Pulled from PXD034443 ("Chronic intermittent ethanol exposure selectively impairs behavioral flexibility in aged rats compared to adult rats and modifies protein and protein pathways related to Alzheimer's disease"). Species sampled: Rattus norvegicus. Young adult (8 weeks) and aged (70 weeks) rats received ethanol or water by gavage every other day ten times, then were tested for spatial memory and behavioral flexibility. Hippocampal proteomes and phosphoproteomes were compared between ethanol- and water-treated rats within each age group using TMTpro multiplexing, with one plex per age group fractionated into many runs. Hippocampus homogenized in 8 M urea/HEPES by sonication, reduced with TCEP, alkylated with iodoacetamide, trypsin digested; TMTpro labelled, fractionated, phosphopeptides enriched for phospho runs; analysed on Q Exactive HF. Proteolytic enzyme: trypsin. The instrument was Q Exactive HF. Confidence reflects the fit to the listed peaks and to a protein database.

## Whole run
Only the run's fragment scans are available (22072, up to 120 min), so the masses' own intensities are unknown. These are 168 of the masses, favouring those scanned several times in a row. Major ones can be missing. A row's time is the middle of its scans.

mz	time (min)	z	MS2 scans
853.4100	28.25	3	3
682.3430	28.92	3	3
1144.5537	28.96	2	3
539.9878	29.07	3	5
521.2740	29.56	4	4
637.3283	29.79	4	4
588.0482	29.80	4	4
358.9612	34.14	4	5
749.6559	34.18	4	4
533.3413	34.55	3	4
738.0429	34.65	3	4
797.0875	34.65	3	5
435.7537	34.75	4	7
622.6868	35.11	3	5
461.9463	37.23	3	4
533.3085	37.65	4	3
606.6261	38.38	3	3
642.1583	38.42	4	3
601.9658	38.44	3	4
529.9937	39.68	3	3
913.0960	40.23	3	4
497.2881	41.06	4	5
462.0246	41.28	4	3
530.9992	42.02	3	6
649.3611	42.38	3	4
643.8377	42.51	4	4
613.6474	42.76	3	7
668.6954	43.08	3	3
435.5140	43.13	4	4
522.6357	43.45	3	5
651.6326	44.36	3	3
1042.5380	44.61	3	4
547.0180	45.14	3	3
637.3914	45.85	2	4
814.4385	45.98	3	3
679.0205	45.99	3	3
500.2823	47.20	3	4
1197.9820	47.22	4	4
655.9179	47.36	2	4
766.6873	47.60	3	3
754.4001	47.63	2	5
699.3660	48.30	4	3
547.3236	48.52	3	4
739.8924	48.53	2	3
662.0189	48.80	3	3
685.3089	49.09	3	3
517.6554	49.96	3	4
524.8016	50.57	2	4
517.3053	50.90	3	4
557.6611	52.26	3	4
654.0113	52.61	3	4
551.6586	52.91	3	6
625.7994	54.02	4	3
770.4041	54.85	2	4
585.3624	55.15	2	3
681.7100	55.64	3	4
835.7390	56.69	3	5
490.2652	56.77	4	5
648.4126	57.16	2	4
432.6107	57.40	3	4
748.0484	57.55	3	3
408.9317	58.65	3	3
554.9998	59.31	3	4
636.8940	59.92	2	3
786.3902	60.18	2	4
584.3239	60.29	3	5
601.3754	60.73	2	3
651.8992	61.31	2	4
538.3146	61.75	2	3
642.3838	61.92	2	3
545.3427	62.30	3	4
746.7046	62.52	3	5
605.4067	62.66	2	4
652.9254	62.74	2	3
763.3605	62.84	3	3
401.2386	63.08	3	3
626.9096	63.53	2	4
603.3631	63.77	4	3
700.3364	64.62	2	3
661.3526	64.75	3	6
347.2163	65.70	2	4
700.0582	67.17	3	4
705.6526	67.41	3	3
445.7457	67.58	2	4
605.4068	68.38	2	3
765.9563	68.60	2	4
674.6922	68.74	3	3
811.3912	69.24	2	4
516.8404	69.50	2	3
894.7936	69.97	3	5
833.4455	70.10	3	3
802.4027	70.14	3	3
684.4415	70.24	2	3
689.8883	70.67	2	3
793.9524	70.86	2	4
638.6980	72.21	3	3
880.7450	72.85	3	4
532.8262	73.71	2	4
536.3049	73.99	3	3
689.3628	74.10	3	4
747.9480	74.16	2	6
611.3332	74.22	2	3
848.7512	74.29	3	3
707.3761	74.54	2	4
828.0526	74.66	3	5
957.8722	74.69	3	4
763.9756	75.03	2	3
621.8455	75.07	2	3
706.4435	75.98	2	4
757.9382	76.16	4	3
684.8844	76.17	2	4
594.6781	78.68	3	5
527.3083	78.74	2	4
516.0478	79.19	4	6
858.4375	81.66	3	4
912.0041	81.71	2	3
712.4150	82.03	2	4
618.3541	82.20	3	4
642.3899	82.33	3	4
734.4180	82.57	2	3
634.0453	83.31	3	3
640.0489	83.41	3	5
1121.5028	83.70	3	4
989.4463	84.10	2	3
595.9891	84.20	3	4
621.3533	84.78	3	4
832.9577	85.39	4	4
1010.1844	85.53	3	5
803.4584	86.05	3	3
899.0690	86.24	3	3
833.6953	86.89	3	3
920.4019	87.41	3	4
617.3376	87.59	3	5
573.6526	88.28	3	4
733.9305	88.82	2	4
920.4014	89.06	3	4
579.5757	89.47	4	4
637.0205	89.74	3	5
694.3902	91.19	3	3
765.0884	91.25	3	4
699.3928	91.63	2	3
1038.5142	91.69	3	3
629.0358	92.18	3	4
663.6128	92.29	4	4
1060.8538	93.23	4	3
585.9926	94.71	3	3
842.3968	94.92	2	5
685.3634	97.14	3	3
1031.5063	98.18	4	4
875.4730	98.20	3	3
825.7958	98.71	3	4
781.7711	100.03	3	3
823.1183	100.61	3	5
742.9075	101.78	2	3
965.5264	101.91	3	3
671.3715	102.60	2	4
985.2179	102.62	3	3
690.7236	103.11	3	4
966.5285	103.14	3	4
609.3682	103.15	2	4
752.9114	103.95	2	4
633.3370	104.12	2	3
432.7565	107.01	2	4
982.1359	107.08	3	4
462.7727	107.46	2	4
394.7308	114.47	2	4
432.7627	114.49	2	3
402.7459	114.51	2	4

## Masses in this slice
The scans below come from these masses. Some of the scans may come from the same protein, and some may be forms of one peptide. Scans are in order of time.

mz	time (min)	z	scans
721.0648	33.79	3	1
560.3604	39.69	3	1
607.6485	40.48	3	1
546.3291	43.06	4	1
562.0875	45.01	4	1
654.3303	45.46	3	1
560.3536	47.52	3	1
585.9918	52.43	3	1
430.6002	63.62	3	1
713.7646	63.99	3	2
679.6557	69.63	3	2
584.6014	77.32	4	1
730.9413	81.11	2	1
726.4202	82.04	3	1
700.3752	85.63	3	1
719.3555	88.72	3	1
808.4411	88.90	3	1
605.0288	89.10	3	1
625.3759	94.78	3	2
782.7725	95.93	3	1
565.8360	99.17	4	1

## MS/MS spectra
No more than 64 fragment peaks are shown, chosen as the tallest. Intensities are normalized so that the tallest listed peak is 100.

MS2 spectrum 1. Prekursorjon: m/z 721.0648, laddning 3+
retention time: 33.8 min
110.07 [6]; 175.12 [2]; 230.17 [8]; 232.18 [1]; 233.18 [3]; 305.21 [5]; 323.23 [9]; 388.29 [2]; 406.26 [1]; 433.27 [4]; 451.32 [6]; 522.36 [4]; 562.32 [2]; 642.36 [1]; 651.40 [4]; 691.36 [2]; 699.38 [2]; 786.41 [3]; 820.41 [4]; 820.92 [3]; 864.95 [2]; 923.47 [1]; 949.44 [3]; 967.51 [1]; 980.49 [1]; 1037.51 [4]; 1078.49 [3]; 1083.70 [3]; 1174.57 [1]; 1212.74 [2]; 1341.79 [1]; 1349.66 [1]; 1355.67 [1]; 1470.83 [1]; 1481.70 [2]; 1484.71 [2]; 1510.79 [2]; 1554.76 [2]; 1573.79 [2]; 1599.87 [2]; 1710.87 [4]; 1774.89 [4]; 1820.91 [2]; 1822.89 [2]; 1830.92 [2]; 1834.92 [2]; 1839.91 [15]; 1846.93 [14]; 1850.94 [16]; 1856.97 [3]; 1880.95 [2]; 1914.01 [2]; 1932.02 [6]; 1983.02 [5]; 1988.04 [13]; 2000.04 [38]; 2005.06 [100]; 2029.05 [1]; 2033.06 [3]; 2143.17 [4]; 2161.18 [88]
Match: [TMTpro]-QEEEEEK[TMTpro]EAK[TMTpro] [good]
From: Trichoplein keratin filament-binding protein (Tchp, D3ZY42)
Annotated peaks:
m/z 305.21: whole tag
m/z 433.27: b1+
m/z 451.32: y1+
m/z 522.36: y2+
m/z 562.32: b2+
m/z 651.40: y3+
m/z 691.36: b3+
m/z 820.41: b4+
m/z 949.44: b5+
m/z 1078.49: b6+
m/z 1083.70: y4+
m/z 1212.74: y5+
m/z 1341.79: y6+
m/z 1470.83: y7+
m/z 1510.79: b7+
m/z 1599.87: y8+
m/z 1710.87: b9+
m/z 2161.18: precursor+

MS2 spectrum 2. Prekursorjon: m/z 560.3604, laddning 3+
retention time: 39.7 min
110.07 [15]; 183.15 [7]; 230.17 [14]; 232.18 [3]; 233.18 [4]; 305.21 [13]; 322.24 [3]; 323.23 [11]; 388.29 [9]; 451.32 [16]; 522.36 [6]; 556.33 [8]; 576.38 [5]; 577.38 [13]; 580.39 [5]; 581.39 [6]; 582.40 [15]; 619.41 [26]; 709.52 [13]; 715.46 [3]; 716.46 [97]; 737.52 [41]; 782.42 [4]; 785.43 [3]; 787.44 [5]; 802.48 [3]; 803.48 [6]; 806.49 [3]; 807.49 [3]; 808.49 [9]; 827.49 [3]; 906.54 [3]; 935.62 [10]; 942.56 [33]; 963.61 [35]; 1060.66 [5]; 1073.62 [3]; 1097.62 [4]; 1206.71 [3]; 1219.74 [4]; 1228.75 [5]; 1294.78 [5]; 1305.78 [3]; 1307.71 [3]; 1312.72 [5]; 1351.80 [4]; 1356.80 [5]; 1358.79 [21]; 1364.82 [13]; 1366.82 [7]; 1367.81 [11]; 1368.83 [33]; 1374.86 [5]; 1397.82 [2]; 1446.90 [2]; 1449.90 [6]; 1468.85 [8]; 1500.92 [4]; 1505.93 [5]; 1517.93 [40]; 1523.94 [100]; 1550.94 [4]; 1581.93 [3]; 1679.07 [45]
Match: [TMTpro]-K[TMTpro]PEPPAK[TMTpro] [firm]
From: MORC family CW-type zinc finger 2 (Morc2, A0A0G2JWF7)
Annotated peaks:
m/z 305.21: whole tag
m/z 451.32: y1+
m/z 522.36: y2+
m/z 619.41: y3+
m/z 709.52: a1+
m/z 716.46: y4+
m/z 737.52: b1+
m/z 827.49: y5-H2O+
m/z 935.62: a3+
m/z 942.56: y6+
m/z 963.61: b3+
m/z 1060.66: b4+
m/z 1228.75: b6+
m/z 1679.07: precursor+

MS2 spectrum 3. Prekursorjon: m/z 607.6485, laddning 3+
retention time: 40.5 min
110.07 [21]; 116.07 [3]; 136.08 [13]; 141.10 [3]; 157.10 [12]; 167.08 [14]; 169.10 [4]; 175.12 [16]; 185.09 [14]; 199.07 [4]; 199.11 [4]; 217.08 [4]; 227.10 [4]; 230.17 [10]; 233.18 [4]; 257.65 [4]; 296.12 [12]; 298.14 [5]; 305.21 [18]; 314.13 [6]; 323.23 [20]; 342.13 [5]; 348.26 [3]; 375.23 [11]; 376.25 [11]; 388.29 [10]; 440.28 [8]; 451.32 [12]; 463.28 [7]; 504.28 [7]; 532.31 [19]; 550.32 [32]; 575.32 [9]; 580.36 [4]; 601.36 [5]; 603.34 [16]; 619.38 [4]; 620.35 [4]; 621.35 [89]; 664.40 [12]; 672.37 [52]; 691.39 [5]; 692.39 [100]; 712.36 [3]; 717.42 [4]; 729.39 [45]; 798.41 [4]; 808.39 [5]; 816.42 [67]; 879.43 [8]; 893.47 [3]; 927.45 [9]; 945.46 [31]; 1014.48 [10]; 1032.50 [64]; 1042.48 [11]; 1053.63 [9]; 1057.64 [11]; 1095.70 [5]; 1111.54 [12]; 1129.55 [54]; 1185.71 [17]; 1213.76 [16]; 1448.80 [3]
Match: [TMTpro]-ASSAAPSESGPAESLR [firm]
From: Pantothenate kinase 2 (Pank2, F1LT70)
Annotated peaks:
m/z 141.10: AP-CO internal
m/z 157.10: PS-CO internal
m/z 167.08: PS-H2O internal
m/z 169.10: AP internal
m/z 175.12: y1+
m/z 185.09: PS internal
m/z 199.07: SE-H2O internal
m/z 217.08: SE internal
m/z 296.12: PSE-H2O internal
m/z 298.14: PAE internal
m/z 305.21: whole tag
m/z 314.13: PSE internal
m/z 348.26: a1+
m/z 375.23: y3+
m/z 376.25: b1+
m/z 463.28: b2+
m/z 504.28: y4+
m/z 532.31: b3-H2O+
m/z 550.32: b3+
m/z 575.32: y5+
m/z 603.34: b4-H2O+
m/z 621.35: b4+
m/z 664.40: a5+
m/z 672.37: y6+
m/z 692.39: b5+
m/z 712.36: y7-NH3+
m/z 729.39: y7+
m/z 798.41: y8-H2O+
m/z 816.42: y8+
m/z 927.45: y9-H2O+
m/z 945.46: y9+
m/z 1014.48: y10-H2O+
m/z 1032.50: y10+
m/z 1111.54: y11-H2O+
m/z 1129.55: y11+

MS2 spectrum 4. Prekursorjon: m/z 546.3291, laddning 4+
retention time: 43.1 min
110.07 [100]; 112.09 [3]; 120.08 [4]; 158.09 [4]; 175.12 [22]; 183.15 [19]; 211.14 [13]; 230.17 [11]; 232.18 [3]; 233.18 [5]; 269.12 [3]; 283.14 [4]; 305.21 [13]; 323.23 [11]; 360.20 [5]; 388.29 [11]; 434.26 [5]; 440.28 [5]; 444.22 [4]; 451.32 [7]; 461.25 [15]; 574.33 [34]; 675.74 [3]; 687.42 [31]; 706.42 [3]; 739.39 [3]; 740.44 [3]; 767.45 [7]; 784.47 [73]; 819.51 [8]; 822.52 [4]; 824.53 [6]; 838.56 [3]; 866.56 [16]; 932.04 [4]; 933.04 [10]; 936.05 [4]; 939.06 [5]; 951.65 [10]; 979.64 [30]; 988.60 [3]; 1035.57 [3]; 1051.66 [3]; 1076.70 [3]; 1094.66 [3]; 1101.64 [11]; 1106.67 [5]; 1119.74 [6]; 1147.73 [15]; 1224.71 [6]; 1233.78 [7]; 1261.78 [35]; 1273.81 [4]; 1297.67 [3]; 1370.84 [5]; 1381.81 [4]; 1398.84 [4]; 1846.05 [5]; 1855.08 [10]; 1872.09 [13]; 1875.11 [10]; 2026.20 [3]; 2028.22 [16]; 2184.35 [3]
Match: [TMTpro]-EK[TMTpro]LPANHPLLTGQR [firm]
From: V-type proton ATPase catalytic subunit A (Atp6v1a, A0A1W2Q641)
Annotated peaks:
m/z 110.07: H immonium
m/z 112.09: R-NH3 immonium
m/z 158.09: y1-NH3+
m/z 175.12: y1+
m/z 183.15: LP-CO internal
m/z 211.14: LP internal
m/z 283.14: PAN internal
m/z 305.21: whole tag
m/z 360.20: y3+
m/z 434.26: b1+
m/z 444.22: y4-NH3+
m/z 461.25: y4+
m/z 574.33: y5+
m/z 687.42: y6+
m/z 767.45: y7-NH3+
m/z 784.47: y7+
m/z 838.56: a2+
m/z 866.56: b2+
m/z 951.65: a3+
m/z 979.64: b3+
m/z 1035.57: y9+
m/z 1076.70: b4+
m/z 1119.74: a5+
m/z 1147.73: b5+
m/z 1233.78: a6+
m/z 1261.78: b6+
m/z 1370.84: a7+
m/z 1381.81: b7-NH3+
m/z 1398.84: b7+

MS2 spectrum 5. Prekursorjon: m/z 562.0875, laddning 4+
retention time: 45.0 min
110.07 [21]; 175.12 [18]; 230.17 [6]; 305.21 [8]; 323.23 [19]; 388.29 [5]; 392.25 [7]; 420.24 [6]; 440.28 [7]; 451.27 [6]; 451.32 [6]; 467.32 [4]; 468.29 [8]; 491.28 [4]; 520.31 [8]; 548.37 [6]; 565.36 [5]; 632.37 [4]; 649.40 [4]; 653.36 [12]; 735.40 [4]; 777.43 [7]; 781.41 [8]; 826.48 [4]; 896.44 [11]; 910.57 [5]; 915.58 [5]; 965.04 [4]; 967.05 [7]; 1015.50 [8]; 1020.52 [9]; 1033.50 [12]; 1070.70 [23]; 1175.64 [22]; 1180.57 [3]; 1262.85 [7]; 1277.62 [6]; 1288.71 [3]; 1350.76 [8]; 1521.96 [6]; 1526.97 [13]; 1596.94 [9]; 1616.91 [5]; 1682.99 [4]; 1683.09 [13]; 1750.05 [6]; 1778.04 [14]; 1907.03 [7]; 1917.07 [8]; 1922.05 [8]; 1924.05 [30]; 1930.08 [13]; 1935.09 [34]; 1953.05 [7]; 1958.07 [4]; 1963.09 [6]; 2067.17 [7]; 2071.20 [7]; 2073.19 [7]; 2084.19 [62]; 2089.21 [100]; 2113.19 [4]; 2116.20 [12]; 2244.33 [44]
Match: [TMTpro]-STRPNSLDIGK[TMTpro]PPVR [good]
From: DENN domain containing 4A (Dennd4a, D4A518)
Annotated peaks:
m/z 175.12: y1+
m/z 305.21: whole tag
m/z 392.25: b1+
m/z 451.27: y4-NH3+
m/z 468.29: y4+
m/z 632.37: b3-NH3+
m/z 649.40: b3+
m/z 1070.70: y7+
m/z 1175.64: b8+
m/z 1288.71: b9+
m/z 1596.94: y12+
m/z 1750.05: a11+
m/z 1778.04: b11+
m/z 2071.20: b14+

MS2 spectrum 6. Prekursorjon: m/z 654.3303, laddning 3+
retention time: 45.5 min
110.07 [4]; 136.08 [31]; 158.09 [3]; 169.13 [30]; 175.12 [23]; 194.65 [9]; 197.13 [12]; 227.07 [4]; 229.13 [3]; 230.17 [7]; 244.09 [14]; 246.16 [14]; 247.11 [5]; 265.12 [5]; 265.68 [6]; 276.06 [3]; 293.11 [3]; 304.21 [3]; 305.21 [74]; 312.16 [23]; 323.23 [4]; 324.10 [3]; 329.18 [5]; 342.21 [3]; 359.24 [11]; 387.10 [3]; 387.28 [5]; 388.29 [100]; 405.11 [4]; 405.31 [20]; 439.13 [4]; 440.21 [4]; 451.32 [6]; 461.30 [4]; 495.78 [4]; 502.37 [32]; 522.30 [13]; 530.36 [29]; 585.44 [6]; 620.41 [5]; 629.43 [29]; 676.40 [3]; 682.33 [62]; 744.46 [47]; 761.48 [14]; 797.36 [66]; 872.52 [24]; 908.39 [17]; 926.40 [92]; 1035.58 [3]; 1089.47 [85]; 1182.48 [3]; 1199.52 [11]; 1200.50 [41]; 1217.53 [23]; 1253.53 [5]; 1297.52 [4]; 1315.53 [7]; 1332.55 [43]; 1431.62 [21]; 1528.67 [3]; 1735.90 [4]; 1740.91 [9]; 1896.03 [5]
Match: K[TMTpro]PVDQYEDC[Carbamidomethyl]YLAR [good]; else [TMTpro]-KPVDQYEDC[Carbamidomethyl]YLAR [speculative]
Positional isomers that this scan does not fully resolve.
From: Signal recognition particle receptor subunit beta (Q7TP24)
Annotated peaks, taking the likeliest candidate:
m/z 136.08: Y immonium
m/z 158.09: y1-NH3+
m/z 169.13: PV-CO internal
m/z 175.12: y1+
m/z 197.13: PV internal
m/z 229.13: y2-NH3+
m/z 244.09: DQ internal
m/z 246.16: y2+
m/z 265.12: YE-CO internal
m/z 265.68: b2++
m/z 276.06: DC[Carbamidomethyl] internal
m/z 293.11: YE internal
m/z 305.21: whole tag
m/z 312.16: PVD internal
m/z 324.10: C[Carbamidomethyl]Y internal
m/z 342.21: y3-NH3+
m/z 359.24: y3+
m/z 387.10: EDC[Carbamidomethyl]-H2O internal
m/z 405.11: EDC[Carbamidomethyl] internal
m/z 405.31: a1+
m/z 439.13: DC[Carbamidomethyl]Y internal
m/z 440.21: PVDQ internal
m/z 502.37: a2+
m/z 522.30: y4+
m/z 530.36: b2+
m/z 629.43: b3+
m/z 682.33: y5+
m/z 744.46: b4+
m/z 797.36: y6+
m/z 872.52: b5+
m/z 908.39: y7-H2O+
m/z 926.40: y7+
m/z 1035.58: b6+
m/z 1089.47: y8+
m/z 1199.52: y9-H2O+
m/z 1200.50: y9-NH3+
m/z 1217.53: y9+
m/z 1315.53: y10-NH3+
m/z 1332.55: y10+
m/z 1431.62: y11+
m/z 1528.67: y12+

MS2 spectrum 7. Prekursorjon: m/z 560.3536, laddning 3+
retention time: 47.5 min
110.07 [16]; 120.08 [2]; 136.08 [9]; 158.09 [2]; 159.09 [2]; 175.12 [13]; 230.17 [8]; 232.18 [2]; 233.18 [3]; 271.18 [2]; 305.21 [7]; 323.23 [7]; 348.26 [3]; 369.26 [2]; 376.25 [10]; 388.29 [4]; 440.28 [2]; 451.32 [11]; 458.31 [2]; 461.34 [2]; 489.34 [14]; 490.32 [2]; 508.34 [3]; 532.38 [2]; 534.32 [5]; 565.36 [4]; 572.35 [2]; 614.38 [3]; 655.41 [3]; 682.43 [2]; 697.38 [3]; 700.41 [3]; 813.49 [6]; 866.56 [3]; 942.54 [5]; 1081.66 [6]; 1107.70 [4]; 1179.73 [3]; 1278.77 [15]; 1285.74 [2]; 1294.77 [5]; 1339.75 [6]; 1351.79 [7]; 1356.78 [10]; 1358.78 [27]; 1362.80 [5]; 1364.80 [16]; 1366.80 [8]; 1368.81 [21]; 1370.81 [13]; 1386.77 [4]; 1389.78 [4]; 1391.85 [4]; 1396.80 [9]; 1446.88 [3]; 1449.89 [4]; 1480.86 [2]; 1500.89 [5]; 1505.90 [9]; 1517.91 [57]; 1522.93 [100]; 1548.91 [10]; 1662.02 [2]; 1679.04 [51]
Match: [TMTpro]-K[TMTpro]ELQNGIIR [good]
From: Cell adhesion molecule DSCAML1 (Dscaml1, D3ZPL7)
Annotated peaks:
m/z 158.09: y1-NH3+
m/z 175.12: y1+
m/z 271.18: y2-NH3+
m/z 305.21: whole tag
m/z 369.26: b1++
m/z 458.31: y4+
m/z 490.32: b3++
m/z 572.35: y5+
m/z 700.41: y6+
m/z 813.49: y7+
m/z 866.56: b2+
m/z 942.54: y8+
m/z 1107.70: b4+
m/z 1278.77: b6+
m/z 1391.85: b7+
m/z 1679.04: precursor+

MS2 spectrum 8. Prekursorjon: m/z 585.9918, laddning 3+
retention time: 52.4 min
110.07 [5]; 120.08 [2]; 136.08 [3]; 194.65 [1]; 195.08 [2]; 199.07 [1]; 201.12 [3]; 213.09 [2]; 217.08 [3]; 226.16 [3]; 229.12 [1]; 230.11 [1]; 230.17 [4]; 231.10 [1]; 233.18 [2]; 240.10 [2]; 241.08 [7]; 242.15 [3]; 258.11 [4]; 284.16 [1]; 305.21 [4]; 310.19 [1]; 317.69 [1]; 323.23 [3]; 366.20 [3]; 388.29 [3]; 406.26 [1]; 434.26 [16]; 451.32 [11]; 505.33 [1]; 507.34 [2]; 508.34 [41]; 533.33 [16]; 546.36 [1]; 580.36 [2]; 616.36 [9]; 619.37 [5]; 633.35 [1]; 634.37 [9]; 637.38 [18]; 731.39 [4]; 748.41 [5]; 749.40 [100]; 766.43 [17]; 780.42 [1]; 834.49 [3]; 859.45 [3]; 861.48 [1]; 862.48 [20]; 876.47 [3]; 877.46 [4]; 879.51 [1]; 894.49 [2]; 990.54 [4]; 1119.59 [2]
Match: [TMTpro]-EVTDLQEEGK[TMTpro] [firm]
From: Parvin, beta (Predicted) (Parvb_predicted, A6HTB6)
Annotated peaks:
m/z 199.07: TD-H2O internal
m/z 201.12: VT internal
m/z 217.08: TD internal
m/z 226.16: y1++
m/z 229.12: DL internal
m/z 230.11: QE-CO internal
m/z 240.10: QE-H2O internal
m/z 242.15: LQ internal
m/z 258.11: QE internal
m/z 305.21: whole tag
m/z 310.19: y3-H2O++
m/z 406.26: a1+
m/z 434.26: b1+
m/z 451.32: y1+
m/z 505.33: a2+
m/z 508.34: y2+
m/z 533.33: b2+
m/z 616.36: b3-H2O+
m/z 619.37: y3-H2O+
m/z 634.37: b3+
m/z 637.38: y3+
m/z 731.39: b4-H2O+
m/z 749.40: b4+
m/z 766.43: y4+
m/z 834.49: a5+
m/z 862.48: b5+
m/z 876.47: y5-H2O+
m/z 877.46: y5-NH3+
m/z 894.49: y5+
m/z 990.54: b6+
m/z 1119.59: b7+

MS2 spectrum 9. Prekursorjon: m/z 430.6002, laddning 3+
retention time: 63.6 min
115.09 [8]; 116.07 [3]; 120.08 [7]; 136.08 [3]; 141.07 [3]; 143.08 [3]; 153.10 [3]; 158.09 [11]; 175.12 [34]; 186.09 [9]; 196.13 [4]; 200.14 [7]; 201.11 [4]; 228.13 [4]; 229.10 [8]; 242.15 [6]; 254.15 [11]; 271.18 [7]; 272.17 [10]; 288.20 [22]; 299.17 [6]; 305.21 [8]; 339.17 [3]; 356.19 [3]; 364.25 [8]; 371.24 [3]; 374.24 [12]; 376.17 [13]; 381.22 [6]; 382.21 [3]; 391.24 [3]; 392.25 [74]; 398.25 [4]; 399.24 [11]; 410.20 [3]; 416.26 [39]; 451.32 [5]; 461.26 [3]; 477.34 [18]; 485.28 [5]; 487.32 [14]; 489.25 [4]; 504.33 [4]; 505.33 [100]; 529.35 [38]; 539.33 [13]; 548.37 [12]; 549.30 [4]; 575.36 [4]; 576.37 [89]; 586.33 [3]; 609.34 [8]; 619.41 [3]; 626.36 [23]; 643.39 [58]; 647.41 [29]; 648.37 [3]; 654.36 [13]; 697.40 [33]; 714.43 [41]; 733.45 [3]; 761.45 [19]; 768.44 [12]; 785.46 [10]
Match: [TMTpro]-SLAANLQLR [firm]
From: Tubulin-specific chaperone D (rCG_35584, A6HLP7)
Annotated peaks:
m/z 115.09: AA-CO internal
m/z 143.08: AA internal
m/z 158.09: y1-NH3+
m/z 175.12: y1+
m/z 186.09: AN internal
m/z 200.14: NL-CO internal
m/z 228.13: NL internal
m/z 242.15: LQ internal
m/z 271.18: y2-NH3+
m/z 288.20: y2+
m/z 299.17: ANL internal
m/z 305.21: whole tag
m/z 356.19: NLQ internal
m/z 364.25: a1+
m/z 392.25: b1+
m/z 398.25: y3-H2O+
m/z 399.24: y3-NH3+
m/z 416.26: y3+
m/z 477.34: a2+
m/z 487.32: b2-H2O+
m/z 505.33: b2+
m/z 529.35: y4+
m/z 548.37: a3+
m/z 576.37: b3+
m/z 619.41: a4+
m/z 626.36: y5-NH3+
m/z 643.39: y5+
m/z 647.41: b4+
m/z 697.40: y6-NH3+
m/z 714.43: y6+
m/z 733.45: a5+
m/z 761.45: b5+
m/z 768.44: y7-NH3+
m/z 785.46: y7+

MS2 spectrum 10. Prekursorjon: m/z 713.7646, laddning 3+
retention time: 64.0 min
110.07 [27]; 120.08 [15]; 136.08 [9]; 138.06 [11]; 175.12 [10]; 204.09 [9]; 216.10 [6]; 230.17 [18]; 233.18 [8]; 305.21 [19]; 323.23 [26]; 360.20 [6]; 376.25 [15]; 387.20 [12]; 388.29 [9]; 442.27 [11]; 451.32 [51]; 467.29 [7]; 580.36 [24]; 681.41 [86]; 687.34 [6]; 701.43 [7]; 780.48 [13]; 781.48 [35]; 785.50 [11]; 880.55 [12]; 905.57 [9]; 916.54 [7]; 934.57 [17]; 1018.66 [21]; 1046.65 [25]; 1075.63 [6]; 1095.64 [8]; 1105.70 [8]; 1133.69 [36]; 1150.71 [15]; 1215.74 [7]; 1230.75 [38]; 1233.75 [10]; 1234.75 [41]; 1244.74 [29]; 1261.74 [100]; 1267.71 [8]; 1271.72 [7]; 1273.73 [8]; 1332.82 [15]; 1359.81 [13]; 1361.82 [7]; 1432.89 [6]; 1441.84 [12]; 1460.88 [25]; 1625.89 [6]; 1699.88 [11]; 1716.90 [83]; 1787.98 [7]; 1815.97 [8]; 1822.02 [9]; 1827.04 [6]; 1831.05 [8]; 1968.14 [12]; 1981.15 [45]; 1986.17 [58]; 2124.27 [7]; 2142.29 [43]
Match: [TMTpro]-RQPVFISQVVTEK[TMTpro] [good]
From: Protein transport protein Sec31A (Sec31a, Q9Z2Q1)
Annotated peaks:
m/z 120.08: F immonium
m/z 305.21: whole tag
m/z 451.32: y1+
m/z 580.36: y2+
m/z 681.41: y3+
m/z 780.48: y4+
m/z 785.50: b4+
m/z 1359.81: b9+
m/z 1441.84: b10-NH3+

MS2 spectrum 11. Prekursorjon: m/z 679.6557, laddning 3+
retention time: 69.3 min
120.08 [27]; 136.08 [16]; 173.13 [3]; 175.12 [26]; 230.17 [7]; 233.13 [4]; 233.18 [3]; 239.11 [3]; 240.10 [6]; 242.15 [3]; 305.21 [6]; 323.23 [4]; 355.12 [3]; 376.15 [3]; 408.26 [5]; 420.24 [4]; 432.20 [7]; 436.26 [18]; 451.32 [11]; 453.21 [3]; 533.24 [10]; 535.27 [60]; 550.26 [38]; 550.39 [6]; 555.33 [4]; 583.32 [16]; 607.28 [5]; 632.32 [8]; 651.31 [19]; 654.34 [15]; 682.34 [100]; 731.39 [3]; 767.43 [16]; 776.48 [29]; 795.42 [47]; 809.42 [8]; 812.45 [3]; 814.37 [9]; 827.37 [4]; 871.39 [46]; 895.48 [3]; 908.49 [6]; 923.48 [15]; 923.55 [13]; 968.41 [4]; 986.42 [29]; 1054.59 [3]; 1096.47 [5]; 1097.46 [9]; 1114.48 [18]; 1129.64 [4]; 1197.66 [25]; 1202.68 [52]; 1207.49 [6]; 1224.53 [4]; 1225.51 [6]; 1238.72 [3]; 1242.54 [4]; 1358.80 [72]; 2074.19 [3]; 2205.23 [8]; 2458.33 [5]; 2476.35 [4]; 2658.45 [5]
Match: [TMTpro]-DDFLQQN[Deamidated]GYTPYDR [firm]
From: V-type proton ATPase catalytic subunit A (Atp6v1a, A0A1W2Q641)
Annotated peaks:
m/z 120.08: F immonium
m/z 136.08: Y immonium
m/z 175.12: y1+
m/z 242.15: LQ internal
m/z 305.21: whole tag
m/z 376.15: PYD internal
m/z 420.24: b1+
m/z 453.21: y3+
m/z 533.24: y4-NH3+
m/z 535.27: b2+
m/z 550.26: y4+
m/z 651.31: y5+
m/z 654.34: a3+
m/z 682.34: b3+
m/z 767.43: a4+
m/z 795.42: b4+
m/z 814.37: y6+
m/z 871.39: y7+
m/z 895.48: a5+
m/z 923.48: b5+
m/z 968.41: y8-H2O+
m/z 986.42: y8+
m/z 1096.47: y9-H2O+
m/z 1097.46: y9-NH3+
m/z 1114.48: y9+
m/z 1224.53: y10-H2O+
m/z 1225.51: y10-NH3+
m/z 1242.54: y10+

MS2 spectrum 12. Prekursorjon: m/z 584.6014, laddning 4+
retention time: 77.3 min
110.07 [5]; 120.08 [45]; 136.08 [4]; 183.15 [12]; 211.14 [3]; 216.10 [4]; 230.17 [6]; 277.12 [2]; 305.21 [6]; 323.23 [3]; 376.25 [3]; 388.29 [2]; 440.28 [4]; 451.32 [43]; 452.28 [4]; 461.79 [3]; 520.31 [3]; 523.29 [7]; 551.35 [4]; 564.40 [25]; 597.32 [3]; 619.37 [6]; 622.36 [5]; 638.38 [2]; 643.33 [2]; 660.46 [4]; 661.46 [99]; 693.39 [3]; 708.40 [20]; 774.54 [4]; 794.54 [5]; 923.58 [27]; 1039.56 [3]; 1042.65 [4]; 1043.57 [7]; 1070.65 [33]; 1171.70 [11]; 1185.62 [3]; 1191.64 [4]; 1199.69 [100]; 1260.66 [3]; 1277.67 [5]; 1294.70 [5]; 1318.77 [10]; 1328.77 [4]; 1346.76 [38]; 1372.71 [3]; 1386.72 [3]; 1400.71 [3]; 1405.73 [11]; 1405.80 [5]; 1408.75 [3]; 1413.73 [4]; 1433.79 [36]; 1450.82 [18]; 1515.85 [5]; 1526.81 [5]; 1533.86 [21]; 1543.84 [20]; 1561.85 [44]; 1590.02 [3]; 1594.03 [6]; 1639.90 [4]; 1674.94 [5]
Match: [TMTpro]-GK[TMTpro]EFEFSQLPLK[TMTpro] [firm]
From: Signal recognition particle receptor subunit beta (Q7TP24)
Annotated peaks:
m/z 120.08: F immonium
m/z 183.15: LP-CO internal
m/z 211.14: LP internal
m/z 216.10: SQ internal
m/z 277.12: EF internal
m/z 305.21: whole tag
m/z 451.32: y1+
m/z 452.28: QLPL internal
m/z 564.40: y2+
m/z 661.46: y3+
m/z 708.40: b7-H2O++
m/z 774.54: y4+
m/z 794.54: b2+
m/z 923.58: b3+
m/z 1042.65: a4+
m/z 1070.65: b4+
m/z 1171.70: a5+
m/z 1199.69: b5+
m/z 1318.77: a6+
m/z 1346.76: b6+
m/z 1405.80: a7+
m/z 1433.79: b7+
m/z 1533.86: a8+
m/z 1543.84: b8-H2O+
m/z 1561.85: b8+
m/z 1674.94: b9+

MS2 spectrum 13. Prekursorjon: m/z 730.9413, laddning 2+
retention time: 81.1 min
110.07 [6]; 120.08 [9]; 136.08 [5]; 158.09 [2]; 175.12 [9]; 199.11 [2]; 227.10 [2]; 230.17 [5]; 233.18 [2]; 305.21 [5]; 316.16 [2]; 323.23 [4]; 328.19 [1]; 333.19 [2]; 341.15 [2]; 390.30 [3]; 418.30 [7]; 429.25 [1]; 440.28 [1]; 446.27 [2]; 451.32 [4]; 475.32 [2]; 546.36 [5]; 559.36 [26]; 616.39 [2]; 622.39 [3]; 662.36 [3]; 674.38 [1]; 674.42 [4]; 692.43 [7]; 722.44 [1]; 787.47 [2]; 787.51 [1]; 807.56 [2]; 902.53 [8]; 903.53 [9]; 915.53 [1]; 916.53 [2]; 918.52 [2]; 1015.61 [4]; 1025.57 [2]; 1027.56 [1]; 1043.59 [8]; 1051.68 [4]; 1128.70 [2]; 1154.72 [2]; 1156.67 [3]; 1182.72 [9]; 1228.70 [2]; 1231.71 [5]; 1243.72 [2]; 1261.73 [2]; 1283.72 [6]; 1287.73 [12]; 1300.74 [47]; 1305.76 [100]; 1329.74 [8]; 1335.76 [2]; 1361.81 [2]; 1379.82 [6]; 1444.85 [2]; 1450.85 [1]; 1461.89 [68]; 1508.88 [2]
Match: [TMTpro]-LQQLDILGTR [firm]
From: F-box/LRR-repeat protein 4 (Fbxl4, F7FMX3)
Annotated peaks:
m/z 158.09: y1-NH3+
m/z 175.12: y1+
m/z 305.21: whole tag
m/z 316.16: y3-NH3+
m/z 333.19: y3+
m/z 390.30: a1+
m/z 418.30: b1+
m/z 429.25: y4-NH3+
m/z 446.27: y4+
m/z 546.36: b2+
m/z 559.36: y5+
m/z 674.38: y6+
m/z 787.47: y7+
m/z 787.51: b4+
m/z 902.53: b5+
m/z 903.53: b5+ isotope
m/z 915.53: y8+
m/z 1015.61: b6+
m/z 1025.57: y9-H2O+
m/z 1043.59: y9+
m/z 1128.70: b7+

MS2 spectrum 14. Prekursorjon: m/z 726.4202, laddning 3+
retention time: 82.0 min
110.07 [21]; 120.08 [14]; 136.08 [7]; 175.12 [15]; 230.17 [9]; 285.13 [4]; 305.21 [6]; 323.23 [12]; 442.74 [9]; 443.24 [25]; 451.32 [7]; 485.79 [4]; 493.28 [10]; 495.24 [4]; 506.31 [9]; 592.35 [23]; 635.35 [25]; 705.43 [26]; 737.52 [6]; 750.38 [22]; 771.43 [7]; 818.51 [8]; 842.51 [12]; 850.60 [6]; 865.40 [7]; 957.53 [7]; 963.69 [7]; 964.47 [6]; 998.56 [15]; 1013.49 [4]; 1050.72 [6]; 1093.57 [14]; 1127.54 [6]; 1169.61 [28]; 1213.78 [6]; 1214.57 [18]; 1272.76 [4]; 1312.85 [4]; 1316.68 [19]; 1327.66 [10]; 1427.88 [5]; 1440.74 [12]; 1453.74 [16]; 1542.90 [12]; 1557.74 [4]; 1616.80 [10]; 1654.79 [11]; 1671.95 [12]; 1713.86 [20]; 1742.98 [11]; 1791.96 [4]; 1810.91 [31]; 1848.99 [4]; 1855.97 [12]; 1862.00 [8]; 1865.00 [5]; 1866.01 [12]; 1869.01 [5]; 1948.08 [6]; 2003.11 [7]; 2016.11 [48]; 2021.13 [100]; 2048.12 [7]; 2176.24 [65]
Match: [TMTpro]-K[TMTpro]LLSYVDDEAFIR [firm]
From: Alpha-1,4 glucan phosphorylase (Pygm, B1WBU9)
Annotated peaks:
m/z 120.08: F immonium
m/z 136.08: Y immonium
m/z 175.12: y1+
m/z 305.21: whole tag
m/z 506.31: y4+
m/z 635.35: y5+
m/z 705.43: b7-H2O++
m/z 737.52: b1+
m/z 750.38: y6+
m/z 850.60: b2+
m/z 865.40: y7+
m/z 963.69: b3+
m/z 964.47: y8+
m/z 1050.72: b4+
m/z 1127.54: y9+
m/z 1213.78: b5+
m/z 1214.57: y10+
m/z 1312.85: b6+
m/z 1327.66: y11+
m/z 1427.88: b7+
m/z 1440.74: y12+
m/z 1542.90: b8+
m/z 1671.95: b9+
m/z 1742.98: b10+

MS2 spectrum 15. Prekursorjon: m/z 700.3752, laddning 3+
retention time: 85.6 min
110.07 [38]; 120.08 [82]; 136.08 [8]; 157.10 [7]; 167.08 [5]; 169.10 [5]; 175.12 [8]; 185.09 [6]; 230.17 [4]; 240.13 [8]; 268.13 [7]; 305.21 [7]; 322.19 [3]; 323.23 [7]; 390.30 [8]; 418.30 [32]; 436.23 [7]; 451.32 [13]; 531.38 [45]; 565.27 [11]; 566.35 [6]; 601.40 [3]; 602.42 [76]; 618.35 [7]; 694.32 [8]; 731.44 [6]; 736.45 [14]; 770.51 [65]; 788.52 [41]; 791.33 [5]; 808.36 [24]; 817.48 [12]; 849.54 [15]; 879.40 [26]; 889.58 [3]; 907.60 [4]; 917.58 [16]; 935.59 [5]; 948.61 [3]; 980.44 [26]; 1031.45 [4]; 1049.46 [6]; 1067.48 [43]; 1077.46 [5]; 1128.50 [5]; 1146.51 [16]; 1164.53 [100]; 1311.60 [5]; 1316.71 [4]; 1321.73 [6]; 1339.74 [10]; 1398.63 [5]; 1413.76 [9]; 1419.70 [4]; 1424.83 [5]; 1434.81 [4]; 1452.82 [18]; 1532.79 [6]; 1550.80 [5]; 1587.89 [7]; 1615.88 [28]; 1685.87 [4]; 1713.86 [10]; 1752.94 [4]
Match: [TMTpro]-IIAVSFPSTANEENFR [firm]
From: Tensin 1 (Tns1, A0A8I6A656)
Annotated peaks:
m/z 120.08: F immonium
m/z 157.10: PS-CO internal
m/z 167.08: PS-H2O internal
m/z 175.12: y1+
m/z 185.09: PS internal
m/z 305.21: whole tag
m/z 322.19: y2+
m/z 390.30: a1+
m/z 418.30: b1+
m/z 436.23: y3+
m/z 531.38: b2+
m/z 565.27: y4+
m/z 602.42: b3+
m/z 694.32: y5+
m/z 770.51: b5-H2O+
m/z 788.52: b5+
m/z 791.33: y6-NH3+
m/z 808.36: y6+
m/z 879.40: y7+
m/z 907.60: a6+
m/z 917.58: b6-H2O+
m/z 935.59: b6+
m/z 980.44: y8+
m/z 1049.46: y9-H2O+
m/z 1067.48: y9+
m/z 1146.51: y10-H2O+
m/z 1164.53: y10+
m/z 1311.60: y11+
m/z 1398.63: y12+

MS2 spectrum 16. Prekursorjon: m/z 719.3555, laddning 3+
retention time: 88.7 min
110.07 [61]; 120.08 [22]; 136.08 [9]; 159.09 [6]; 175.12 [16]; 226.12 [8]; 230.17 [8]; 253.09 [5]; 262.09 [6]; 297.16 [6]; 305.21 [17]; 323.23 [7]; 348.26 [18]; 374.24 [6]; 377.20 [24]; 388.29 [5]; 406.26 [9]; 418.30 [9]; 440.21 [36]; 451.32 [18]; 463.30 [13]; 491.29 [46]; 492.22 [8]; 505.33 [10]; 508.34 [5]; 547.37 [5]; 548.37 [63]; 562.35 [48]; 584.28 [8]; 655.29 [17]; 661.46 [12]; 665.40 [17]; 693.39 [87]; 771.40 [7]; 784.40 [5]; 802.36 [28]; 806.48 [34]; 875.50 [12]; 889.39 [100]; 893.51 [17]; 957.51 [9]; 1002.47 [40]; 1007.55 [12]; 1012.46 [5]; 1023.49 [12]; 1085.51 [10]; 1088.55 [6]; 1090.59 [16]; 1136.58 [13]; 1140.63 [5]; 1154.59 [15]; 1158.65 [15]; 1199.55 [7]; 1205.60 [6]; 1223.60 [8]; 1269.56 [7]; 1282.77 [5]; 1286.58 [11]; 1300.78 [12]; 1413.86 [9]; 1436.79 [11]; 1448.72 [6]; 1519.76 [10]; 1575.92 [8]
Match: [TMTpro]-TVGMLSNM[Oxidation]ISFYDMAR [firm]
From: V-type proton ATPase catalytic subunit A (Atp6v1a, A0A1W2Q641)
Annotated peaks:
m/z 120.08: F immonium
m/z 136.08: Y immonium
m/z 175.12: y1+
m/z 262.09: NM[Oxidation] internal
m/z 305.21: whole tag
m/z 377.20: y3+
m/z 406.26: b1+
m/z 492.22: y4+
m/z 505.33: b2+
m/z 562.35: b3+
m/z 655.29: y5+
m/z 665.40: a4+
m/z 693.39: b4+
m/z 802.36: y6+
m/z 806.48: b5+
m/z 875.50: b6-H2O+
m/z 889.39: y7+
m/z 893.51: b6+
m/z 1002.47: y8+
m/z 1007.55: b7+
m/z 1085.51: y9-CH4SO+
m/z 1090.59: b8-CH4SO+
m/z 1136.58: b8-H2O+
m/z 1154.59: b8+
m/z 1199.55: y10-CH4SO+
m/z 1286.58: y11-CH4SO+

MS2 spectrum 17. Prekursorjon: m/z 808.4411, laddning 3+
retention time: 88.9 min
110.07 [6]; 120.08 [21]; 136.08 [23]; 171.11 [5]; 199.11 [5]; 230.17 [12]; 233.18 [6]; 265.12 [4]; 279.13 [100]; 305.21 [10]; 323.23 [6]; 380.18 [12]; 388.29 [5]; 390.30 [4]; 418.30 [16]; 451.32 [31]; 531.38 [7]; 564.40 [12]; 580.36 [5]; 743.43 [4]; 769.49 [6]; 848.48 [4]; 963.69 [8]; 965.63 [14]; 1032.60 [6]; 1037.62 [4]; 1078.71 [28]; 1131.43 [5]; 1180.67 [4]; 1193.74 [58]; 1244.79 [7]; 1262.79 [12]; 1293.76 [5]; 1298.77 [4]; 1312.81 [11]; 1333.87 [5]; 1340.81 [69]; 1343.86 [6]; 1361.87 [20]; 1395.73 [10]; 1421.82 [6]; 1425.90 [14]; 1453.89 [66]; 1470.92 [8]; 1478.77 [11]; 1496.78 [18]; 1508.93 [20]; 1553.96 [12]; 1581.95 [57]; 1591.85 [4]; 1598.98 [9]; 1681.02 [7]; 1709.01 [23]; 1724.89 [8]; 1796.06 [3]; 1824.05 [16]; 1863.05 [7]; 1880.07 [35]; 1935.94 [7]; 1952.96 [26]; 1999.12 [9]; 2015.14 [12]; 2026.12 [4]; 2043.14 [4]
Match: [TMTpro]-LIK[TMTpro]DDFLQQNGYTPY [firm]
From: V-type proton ATPase catalytic subunit A (Atp6v1a, A0A1W2Q641)
Annotated peaks:
m/z 120.08: F immonium
m/z 136.08: Y immonium
m/z 171.11: TP-CO internal
m/z 199.11: TP internal
m/z 265.12: YT internal
m/z 279.13: y2+
m/z 305.21: whole tag
m/z 380.18: y3+
m/z 390.30: a1+
m/z 418.30: b1+
m/z 531.38: b2+
m/z 963.69: b3+
m/z 1078.71: b4+
m/z 1193.74: b5+
m/z 1312.81: a6+
m/z 1340.81: b6+
m/z 1425.90: a7+
m/z 1453.89: b7+
m/z 1553.96: a8+
m/z 1581.95: b8+
m/z 1796.06: a10+
m/z 1824.05: b10+
m/z 1863.05: b11-H2O+
m/z 2026.12: b12-H2O+

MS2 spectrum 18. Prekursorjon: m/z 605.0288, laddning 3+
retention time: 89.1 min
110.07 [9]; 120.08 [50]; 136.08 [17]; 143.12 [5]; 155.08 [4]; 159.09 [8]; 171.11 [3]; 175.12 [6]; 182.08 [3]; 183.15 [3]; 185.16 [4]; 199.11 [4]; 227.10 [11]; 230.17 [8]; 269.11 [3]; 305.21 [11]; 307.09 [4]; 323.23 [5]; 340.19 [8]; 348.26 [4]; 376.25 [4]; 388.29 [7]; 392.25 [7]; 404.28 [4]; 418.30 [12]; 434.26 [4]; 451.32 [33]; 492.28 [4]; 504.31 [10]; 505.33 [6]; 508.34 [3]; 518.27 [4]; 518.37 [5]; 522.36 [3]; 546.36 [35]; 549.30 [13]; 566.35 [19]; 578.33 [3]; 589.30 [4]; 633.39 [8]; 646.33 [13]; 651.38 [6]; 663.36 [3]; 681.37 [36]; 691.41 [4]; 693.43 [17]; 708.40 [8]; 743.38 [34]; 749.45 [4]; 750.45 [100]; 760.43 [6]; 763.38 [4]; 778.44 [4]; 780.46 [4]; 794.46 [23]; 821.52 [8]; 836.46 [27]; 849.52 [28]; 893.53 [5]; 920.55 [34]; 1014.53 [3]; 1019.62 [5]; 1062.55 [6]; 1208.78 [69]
Match: [TMTpro]-LQFGVAVLDDK[TMTpro] [good]; else [TMTpro]-LQFGVAVIDDK[TMTpro] [speculative]
I/L variants: identical fragment masses.
From: Kelch-like family member 5 (Klhl5, Q1EG90)
Annotated peaks, taking the likeliest candidate:
m/z 120.08: F immonium
m/z 143.12: VA-CO internal
m/z 171.11: VA internal
m/z 305.21: whole tag
m/z 418.30: b1+
m/z 451.32: y1+
m/z 546.36: b2+
m/z 566.35: y2+
m/z 663.36: y3-H2O+
m/z 681.37: y3+
m/z 693.43: b3+
m/z 750.45: b4+
m/z 794.46: y4+
m/z 821.52: a5+
m/z 849.52: b5+
m/z 893.53: y5+
m/z 920.55: b6+
m/z 1019.62: b7+

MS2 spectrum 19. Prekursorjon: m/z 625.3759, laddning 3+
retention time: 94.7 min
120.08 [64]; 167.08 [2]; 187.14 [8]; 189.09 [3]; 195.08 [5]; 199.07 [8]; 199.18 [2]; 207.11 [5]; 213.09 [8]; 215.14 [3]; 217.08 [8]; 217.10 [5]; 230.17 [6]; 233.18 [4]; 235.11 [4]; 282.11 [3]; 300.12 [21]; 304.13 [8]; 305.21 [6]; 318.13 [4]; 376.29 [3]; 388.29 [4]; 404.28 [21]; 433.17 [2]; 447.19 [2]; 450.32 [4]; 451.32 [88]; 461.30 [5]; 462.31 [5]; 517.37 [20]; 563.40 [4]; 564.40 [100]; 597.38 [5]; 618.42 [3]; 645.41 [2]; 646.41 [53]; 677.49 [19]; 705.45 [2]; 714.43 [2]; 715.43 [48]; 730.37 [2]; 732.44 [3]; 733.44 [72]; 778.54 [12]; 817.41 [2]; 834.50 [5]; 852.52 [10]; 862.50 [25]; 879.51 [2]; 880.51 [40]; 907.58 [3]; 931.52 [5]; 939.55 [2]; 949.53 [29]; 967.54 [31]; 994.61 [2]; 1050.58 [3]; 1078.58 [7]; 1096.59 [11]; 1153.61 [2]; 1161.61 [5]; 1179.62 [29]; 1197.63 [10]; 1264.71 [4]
Match: [TMTpro]-VLESFSETLLK[TMTpro] [firm]
From: Tubulin-specific chaperone D (rCG_35584, A6HLP7)
Annotated peaks:
m/z 120.08: F immonium
m/z 187.14: TL-CO internal
m/z 189.09: ES-CO internal
m/z 199.07: ES-H2O internal
m/z 207.11: SF-CO internal
m/z 215.14: TL internal
m/z 217.08: ES internal
m/z 217.10: SF-H2O internal
m/z 235.11: SF internal
m/z 300.12: SET-H2O internal
m/z 305.21: whole tag
m/z 318.13: SET internal
m/z 376.29: a1+
m/z 404.28: b1+
m/z 451.32: y1+
m/z 517.37: b2+
m/z 564.40: y2+
m/z 618.42: a3+
m/z 646.41: b3+
m/z 677.49: y3+
m/z 705.45: a4+
m/z 715.43: b4-H2O+
m/z 733.44: b4+
m/z 778.54: y4+
m/z 852.52: a5+
m/z 862.50: b5-H2O+
m/z 880.51: b5+
m/z 907.58: y5+
m/z 939.55: a6+
m/z 949.53: b6-H2O+
m/z 967.54: b6+
m/z 994.61: y6+
m/z 1078.58: b7-H2O+
m/z 1096.59: b7+
m/z 1179.62: b8-H2O+
m/z 1197.63: b8+

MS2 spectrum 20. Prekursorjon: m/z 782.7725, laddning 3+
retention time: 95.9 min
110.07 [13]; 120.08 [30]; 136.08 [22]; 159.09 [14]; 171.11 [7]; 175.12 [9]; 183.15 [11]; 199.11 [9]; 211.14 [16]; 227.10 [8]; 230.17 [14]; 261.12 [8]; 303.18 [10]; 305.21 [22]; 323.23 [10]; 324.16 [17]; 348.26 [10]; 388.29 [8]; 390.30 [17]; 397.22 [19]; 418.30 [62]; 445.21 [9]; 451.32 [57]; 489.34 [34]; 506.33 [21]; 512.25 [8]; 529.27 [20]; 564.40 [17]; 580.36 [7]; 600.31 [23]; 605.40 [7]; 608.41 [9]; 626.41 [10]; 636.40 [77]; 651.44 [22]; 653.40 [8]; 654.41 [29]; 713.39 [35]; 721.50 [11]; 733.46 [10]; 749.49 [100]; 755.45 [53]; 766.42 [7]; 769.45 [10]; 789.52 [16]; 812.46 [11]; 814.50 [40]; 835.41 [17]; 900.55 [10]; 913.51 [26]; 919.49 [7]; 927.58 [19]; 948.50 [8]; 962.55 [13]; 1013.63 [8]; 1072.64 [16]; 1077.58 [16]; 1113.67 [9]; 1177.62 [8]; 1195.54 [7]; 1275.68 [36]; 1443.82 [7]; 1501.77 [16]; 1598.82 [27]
Match: [TMTpro]-LAFLPPEPTYTVLAPEQR [firm]
From: Alpha/beta hydrolase domain-containing protein 17C (Abhd17c, B5DFK7)
Annotated peaks:
m/z 120.08: F immonium
m/z 136.08: Y immonium
m/z 171.11: PT-CO internal
m/z 175.12: y1+
m/z 183.15: LP-CO internal
m/z 199.11: PT internal
m/z 211.14: LP internal
m/z 227.10: PE internal
m/z 303.18: y2+
m/z 305.21: whole tag
m/z 324.16: PPE internal
m/z 390.30: a1+
m/z 418.30: b1+
m/z 489.34: b2+
m/z 512.25: y4-NH3+
m/z 529.27: y4+
m/z 600.31: y5+
m/z 608.41: a3+
m/z 636.40: b3+
m/z 713.39: y6+
m/z 721.50: a4+
m/z 749.49: b4+
m/z 812.46: y7+
m/z 913.51: y8+
m/z 1072.64: b7+
m/z 1177.62: y10+

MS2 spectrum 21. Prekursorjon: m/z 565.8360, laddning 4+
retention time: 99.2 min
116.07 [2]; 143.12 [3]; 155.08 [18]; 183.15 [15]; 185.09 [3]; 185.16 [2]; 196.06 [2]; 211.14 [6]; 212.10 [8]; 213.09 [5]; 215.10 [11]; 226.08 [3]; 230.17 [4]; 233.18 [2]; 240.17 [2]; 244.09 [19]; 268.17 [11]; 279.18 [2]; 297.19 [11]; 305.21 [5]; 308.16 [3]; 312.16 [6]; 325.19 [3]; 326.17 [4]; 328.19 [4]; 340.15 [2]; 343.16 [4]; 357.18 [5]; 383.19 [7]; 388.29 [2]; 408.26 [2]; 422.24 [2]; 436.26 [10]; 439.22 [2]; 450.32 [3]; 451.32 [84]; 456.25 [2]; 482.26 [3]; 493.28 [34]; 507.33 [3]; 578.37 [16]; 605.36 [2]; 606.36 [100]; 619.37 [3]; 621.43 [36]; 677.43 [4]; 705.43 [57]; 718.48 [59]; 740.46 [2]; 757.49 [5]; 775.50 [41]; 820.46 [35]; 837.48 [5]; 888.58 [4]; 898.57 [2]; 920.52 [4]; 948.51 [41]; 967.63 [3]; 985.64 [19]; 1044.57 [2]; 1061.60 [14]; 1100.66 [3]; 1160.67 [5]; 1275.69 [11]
Match: [TMTpro]-MGLVDQLVDPLGPGIK[TMTpro] [firm]
From: Trifunctional enzyme subunit alpha, mitochondrial (Hadha, Q64428)
Annotated peaks:
m/z 155.08: GP internal
m/z 183.15: PL-CO internal
m/z 185.09: DP-CO internal
m/z 211.14: PL internal
m/z 212.10: GPG internal
m/z 213.09: DP internal
m/z 215.10: VD internal
m/z 244.09: DQ internal
m/z 268.17: PLG internal
m/z 305.21: whole tag
m/z 312.16: VDP internal
m/z 325.19: LGPG internal
m/z 326.17: DPL internal
m/z 328.19: LVD internal
m/z 343.16: VDQ internal
m/z 357.18: DQL internal
m/z 383.19: DPLG internal
m/z 408.26: a1+
m/z 422.24: PLGPG internal
m/z 436.26: b1+
m/z 451.32: y1+
m/z 456.25: LVDQ internal
m/z 493.28: b2+
m/z 578.37: a3+
m/z 606.36: b3+
m/z 621.43: y3+
m/z 677.43: a4+
m/z 705.43: b4+
m/z 718.48: y4+
m/z 775.50: y5+
m/z 820.46: b5+
m/z 888.58: y6+
m/z 920.52: a6+
m/z 948.51: b6+
m/z 985.64: y7+
m/z 1044.57: b7-NH3+
m/z 1061.60: b7+
m/z 1100.66: y8+
m/z 1160.67: b8+
m/z 1275.69: b9+

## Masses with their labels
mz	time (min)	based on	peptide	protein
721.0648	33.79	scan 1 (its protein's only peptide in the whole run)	[TMTpro]-QEEEEEK[TMTpro]EAK[TMTpro]	Tchp (rests on one peptide)
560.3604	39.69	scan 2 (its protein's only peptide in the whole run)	[TMTpro]-K[TMTpro]PEPPAK[TMTpro]	Morc2 (rests on one peptide)
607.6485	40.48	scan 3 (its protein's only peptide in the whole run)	[TMTpro]-ASSAAPSESGPAESLR	Pank2 (rests on one peptide)
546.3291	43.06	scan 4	[TMTpro]-EK[TMTpro]LPANHPLLTGQR	Atp6v1a
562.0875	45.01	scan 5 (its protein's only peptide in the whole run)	[TMTpro]-STRPNSLDIGK[TMTpro]PPVR	Dennd4a (rests on one peptide)
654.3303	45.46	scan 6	K[TMTpro]PVDQYEDC[Carbamidomethyl]YLAR (site uncertain)	Signal recognition particle receptor subunit beta (Q7TP24)
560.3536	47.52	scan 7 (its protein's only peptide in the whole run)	[TMTpro]-K[TMTpro]ELQNGIIR	Dscaml1 (rests on one peptide)
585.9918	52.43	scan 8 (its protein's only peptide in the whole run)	[TMTpro]-EVTDLQEEGK[TMTpro]	Parvin, beta (Predicted) (A6HTB6) (rests on one peptide)
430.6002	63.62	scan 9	[TMTpro]-SLAANLQLR	Tubulin-specific chaperone D (A6HLP7)
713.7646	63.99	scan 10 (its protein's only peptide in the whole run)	[TMTpro]-RQPVFISQVVTEK[TMTpro]	Sec31a (rests on one peptide)
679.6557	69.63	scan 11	[TMTpro]-DDFLQQN[Deamidated]GYTPYDR	Atp6v1a
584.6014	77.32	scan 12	[TMTpro]-GK[TMTpro]EFEFSQLPLK[TMTpro]	Signal recognition particle receptor subunit beta (Q7TP24)
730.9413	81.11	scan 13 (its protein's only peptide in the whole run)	[TMTpro]-LQQLDILGTR	Fbxl4 (rests on one peptide)
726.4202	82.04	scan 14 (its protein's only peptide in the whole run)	[TMTpro]-K[TMTpro]LLSYVDDEAFIR	Pygm (rests on one peptide)
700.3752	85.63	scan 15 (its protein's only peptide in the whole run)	[TMTpro]-IIAVSFPSTANEENFR	Tns1 (rests on one peptide)
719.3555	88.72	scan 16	[TMTpro]-TVGMLSNM[Oxidation]ISFYDMAR	Atp6v1a
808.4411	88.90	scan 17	[TMTpro]-LIK[TMTpro]DDFLQQNGYTPY	Atp6v1a
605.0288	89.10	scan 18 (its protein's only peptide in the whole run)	[TMTpro]-LQFGVAVLDDK[TMTpro]	Klhl5 (rests on one peptide)
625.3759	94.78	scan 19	[TMTpro]-VLESFSETLLK[TMTpro]	Tubulin-specific chaperone D (A6HLP7)
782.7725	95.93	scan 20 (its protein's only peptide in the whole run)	[TMTpro]-LAFLPPEPTYTVLAPEQR	Abhd17c (rests on one peptide)
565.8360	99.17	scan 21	[TMTpro]-MGLVDQLVDPLGPGIK[TMTpro]	Hadha

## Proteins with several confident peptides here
- Scans 4, 11, 16 and 17: 4 peptides of V-type proton ATPase catalytic subunit A (Atp6v1a, A0A1W2Q641). These scans cover residues 265-278, 560-576 and 583-598 of its 663 residues.
- Scans 6 and 12: 2 peptides of Signal recognition particle receptor subunit beta (Q7TP24). These scans cover residues 238-250 and 938-949 of its 980 residues.
- Scans 9 and 19: 2 peptides of Tubulin-specific chaperone D (rCG_35584, A6HLP7). These scans cover residues 324-332 and 997-1007 of its 1172 residues.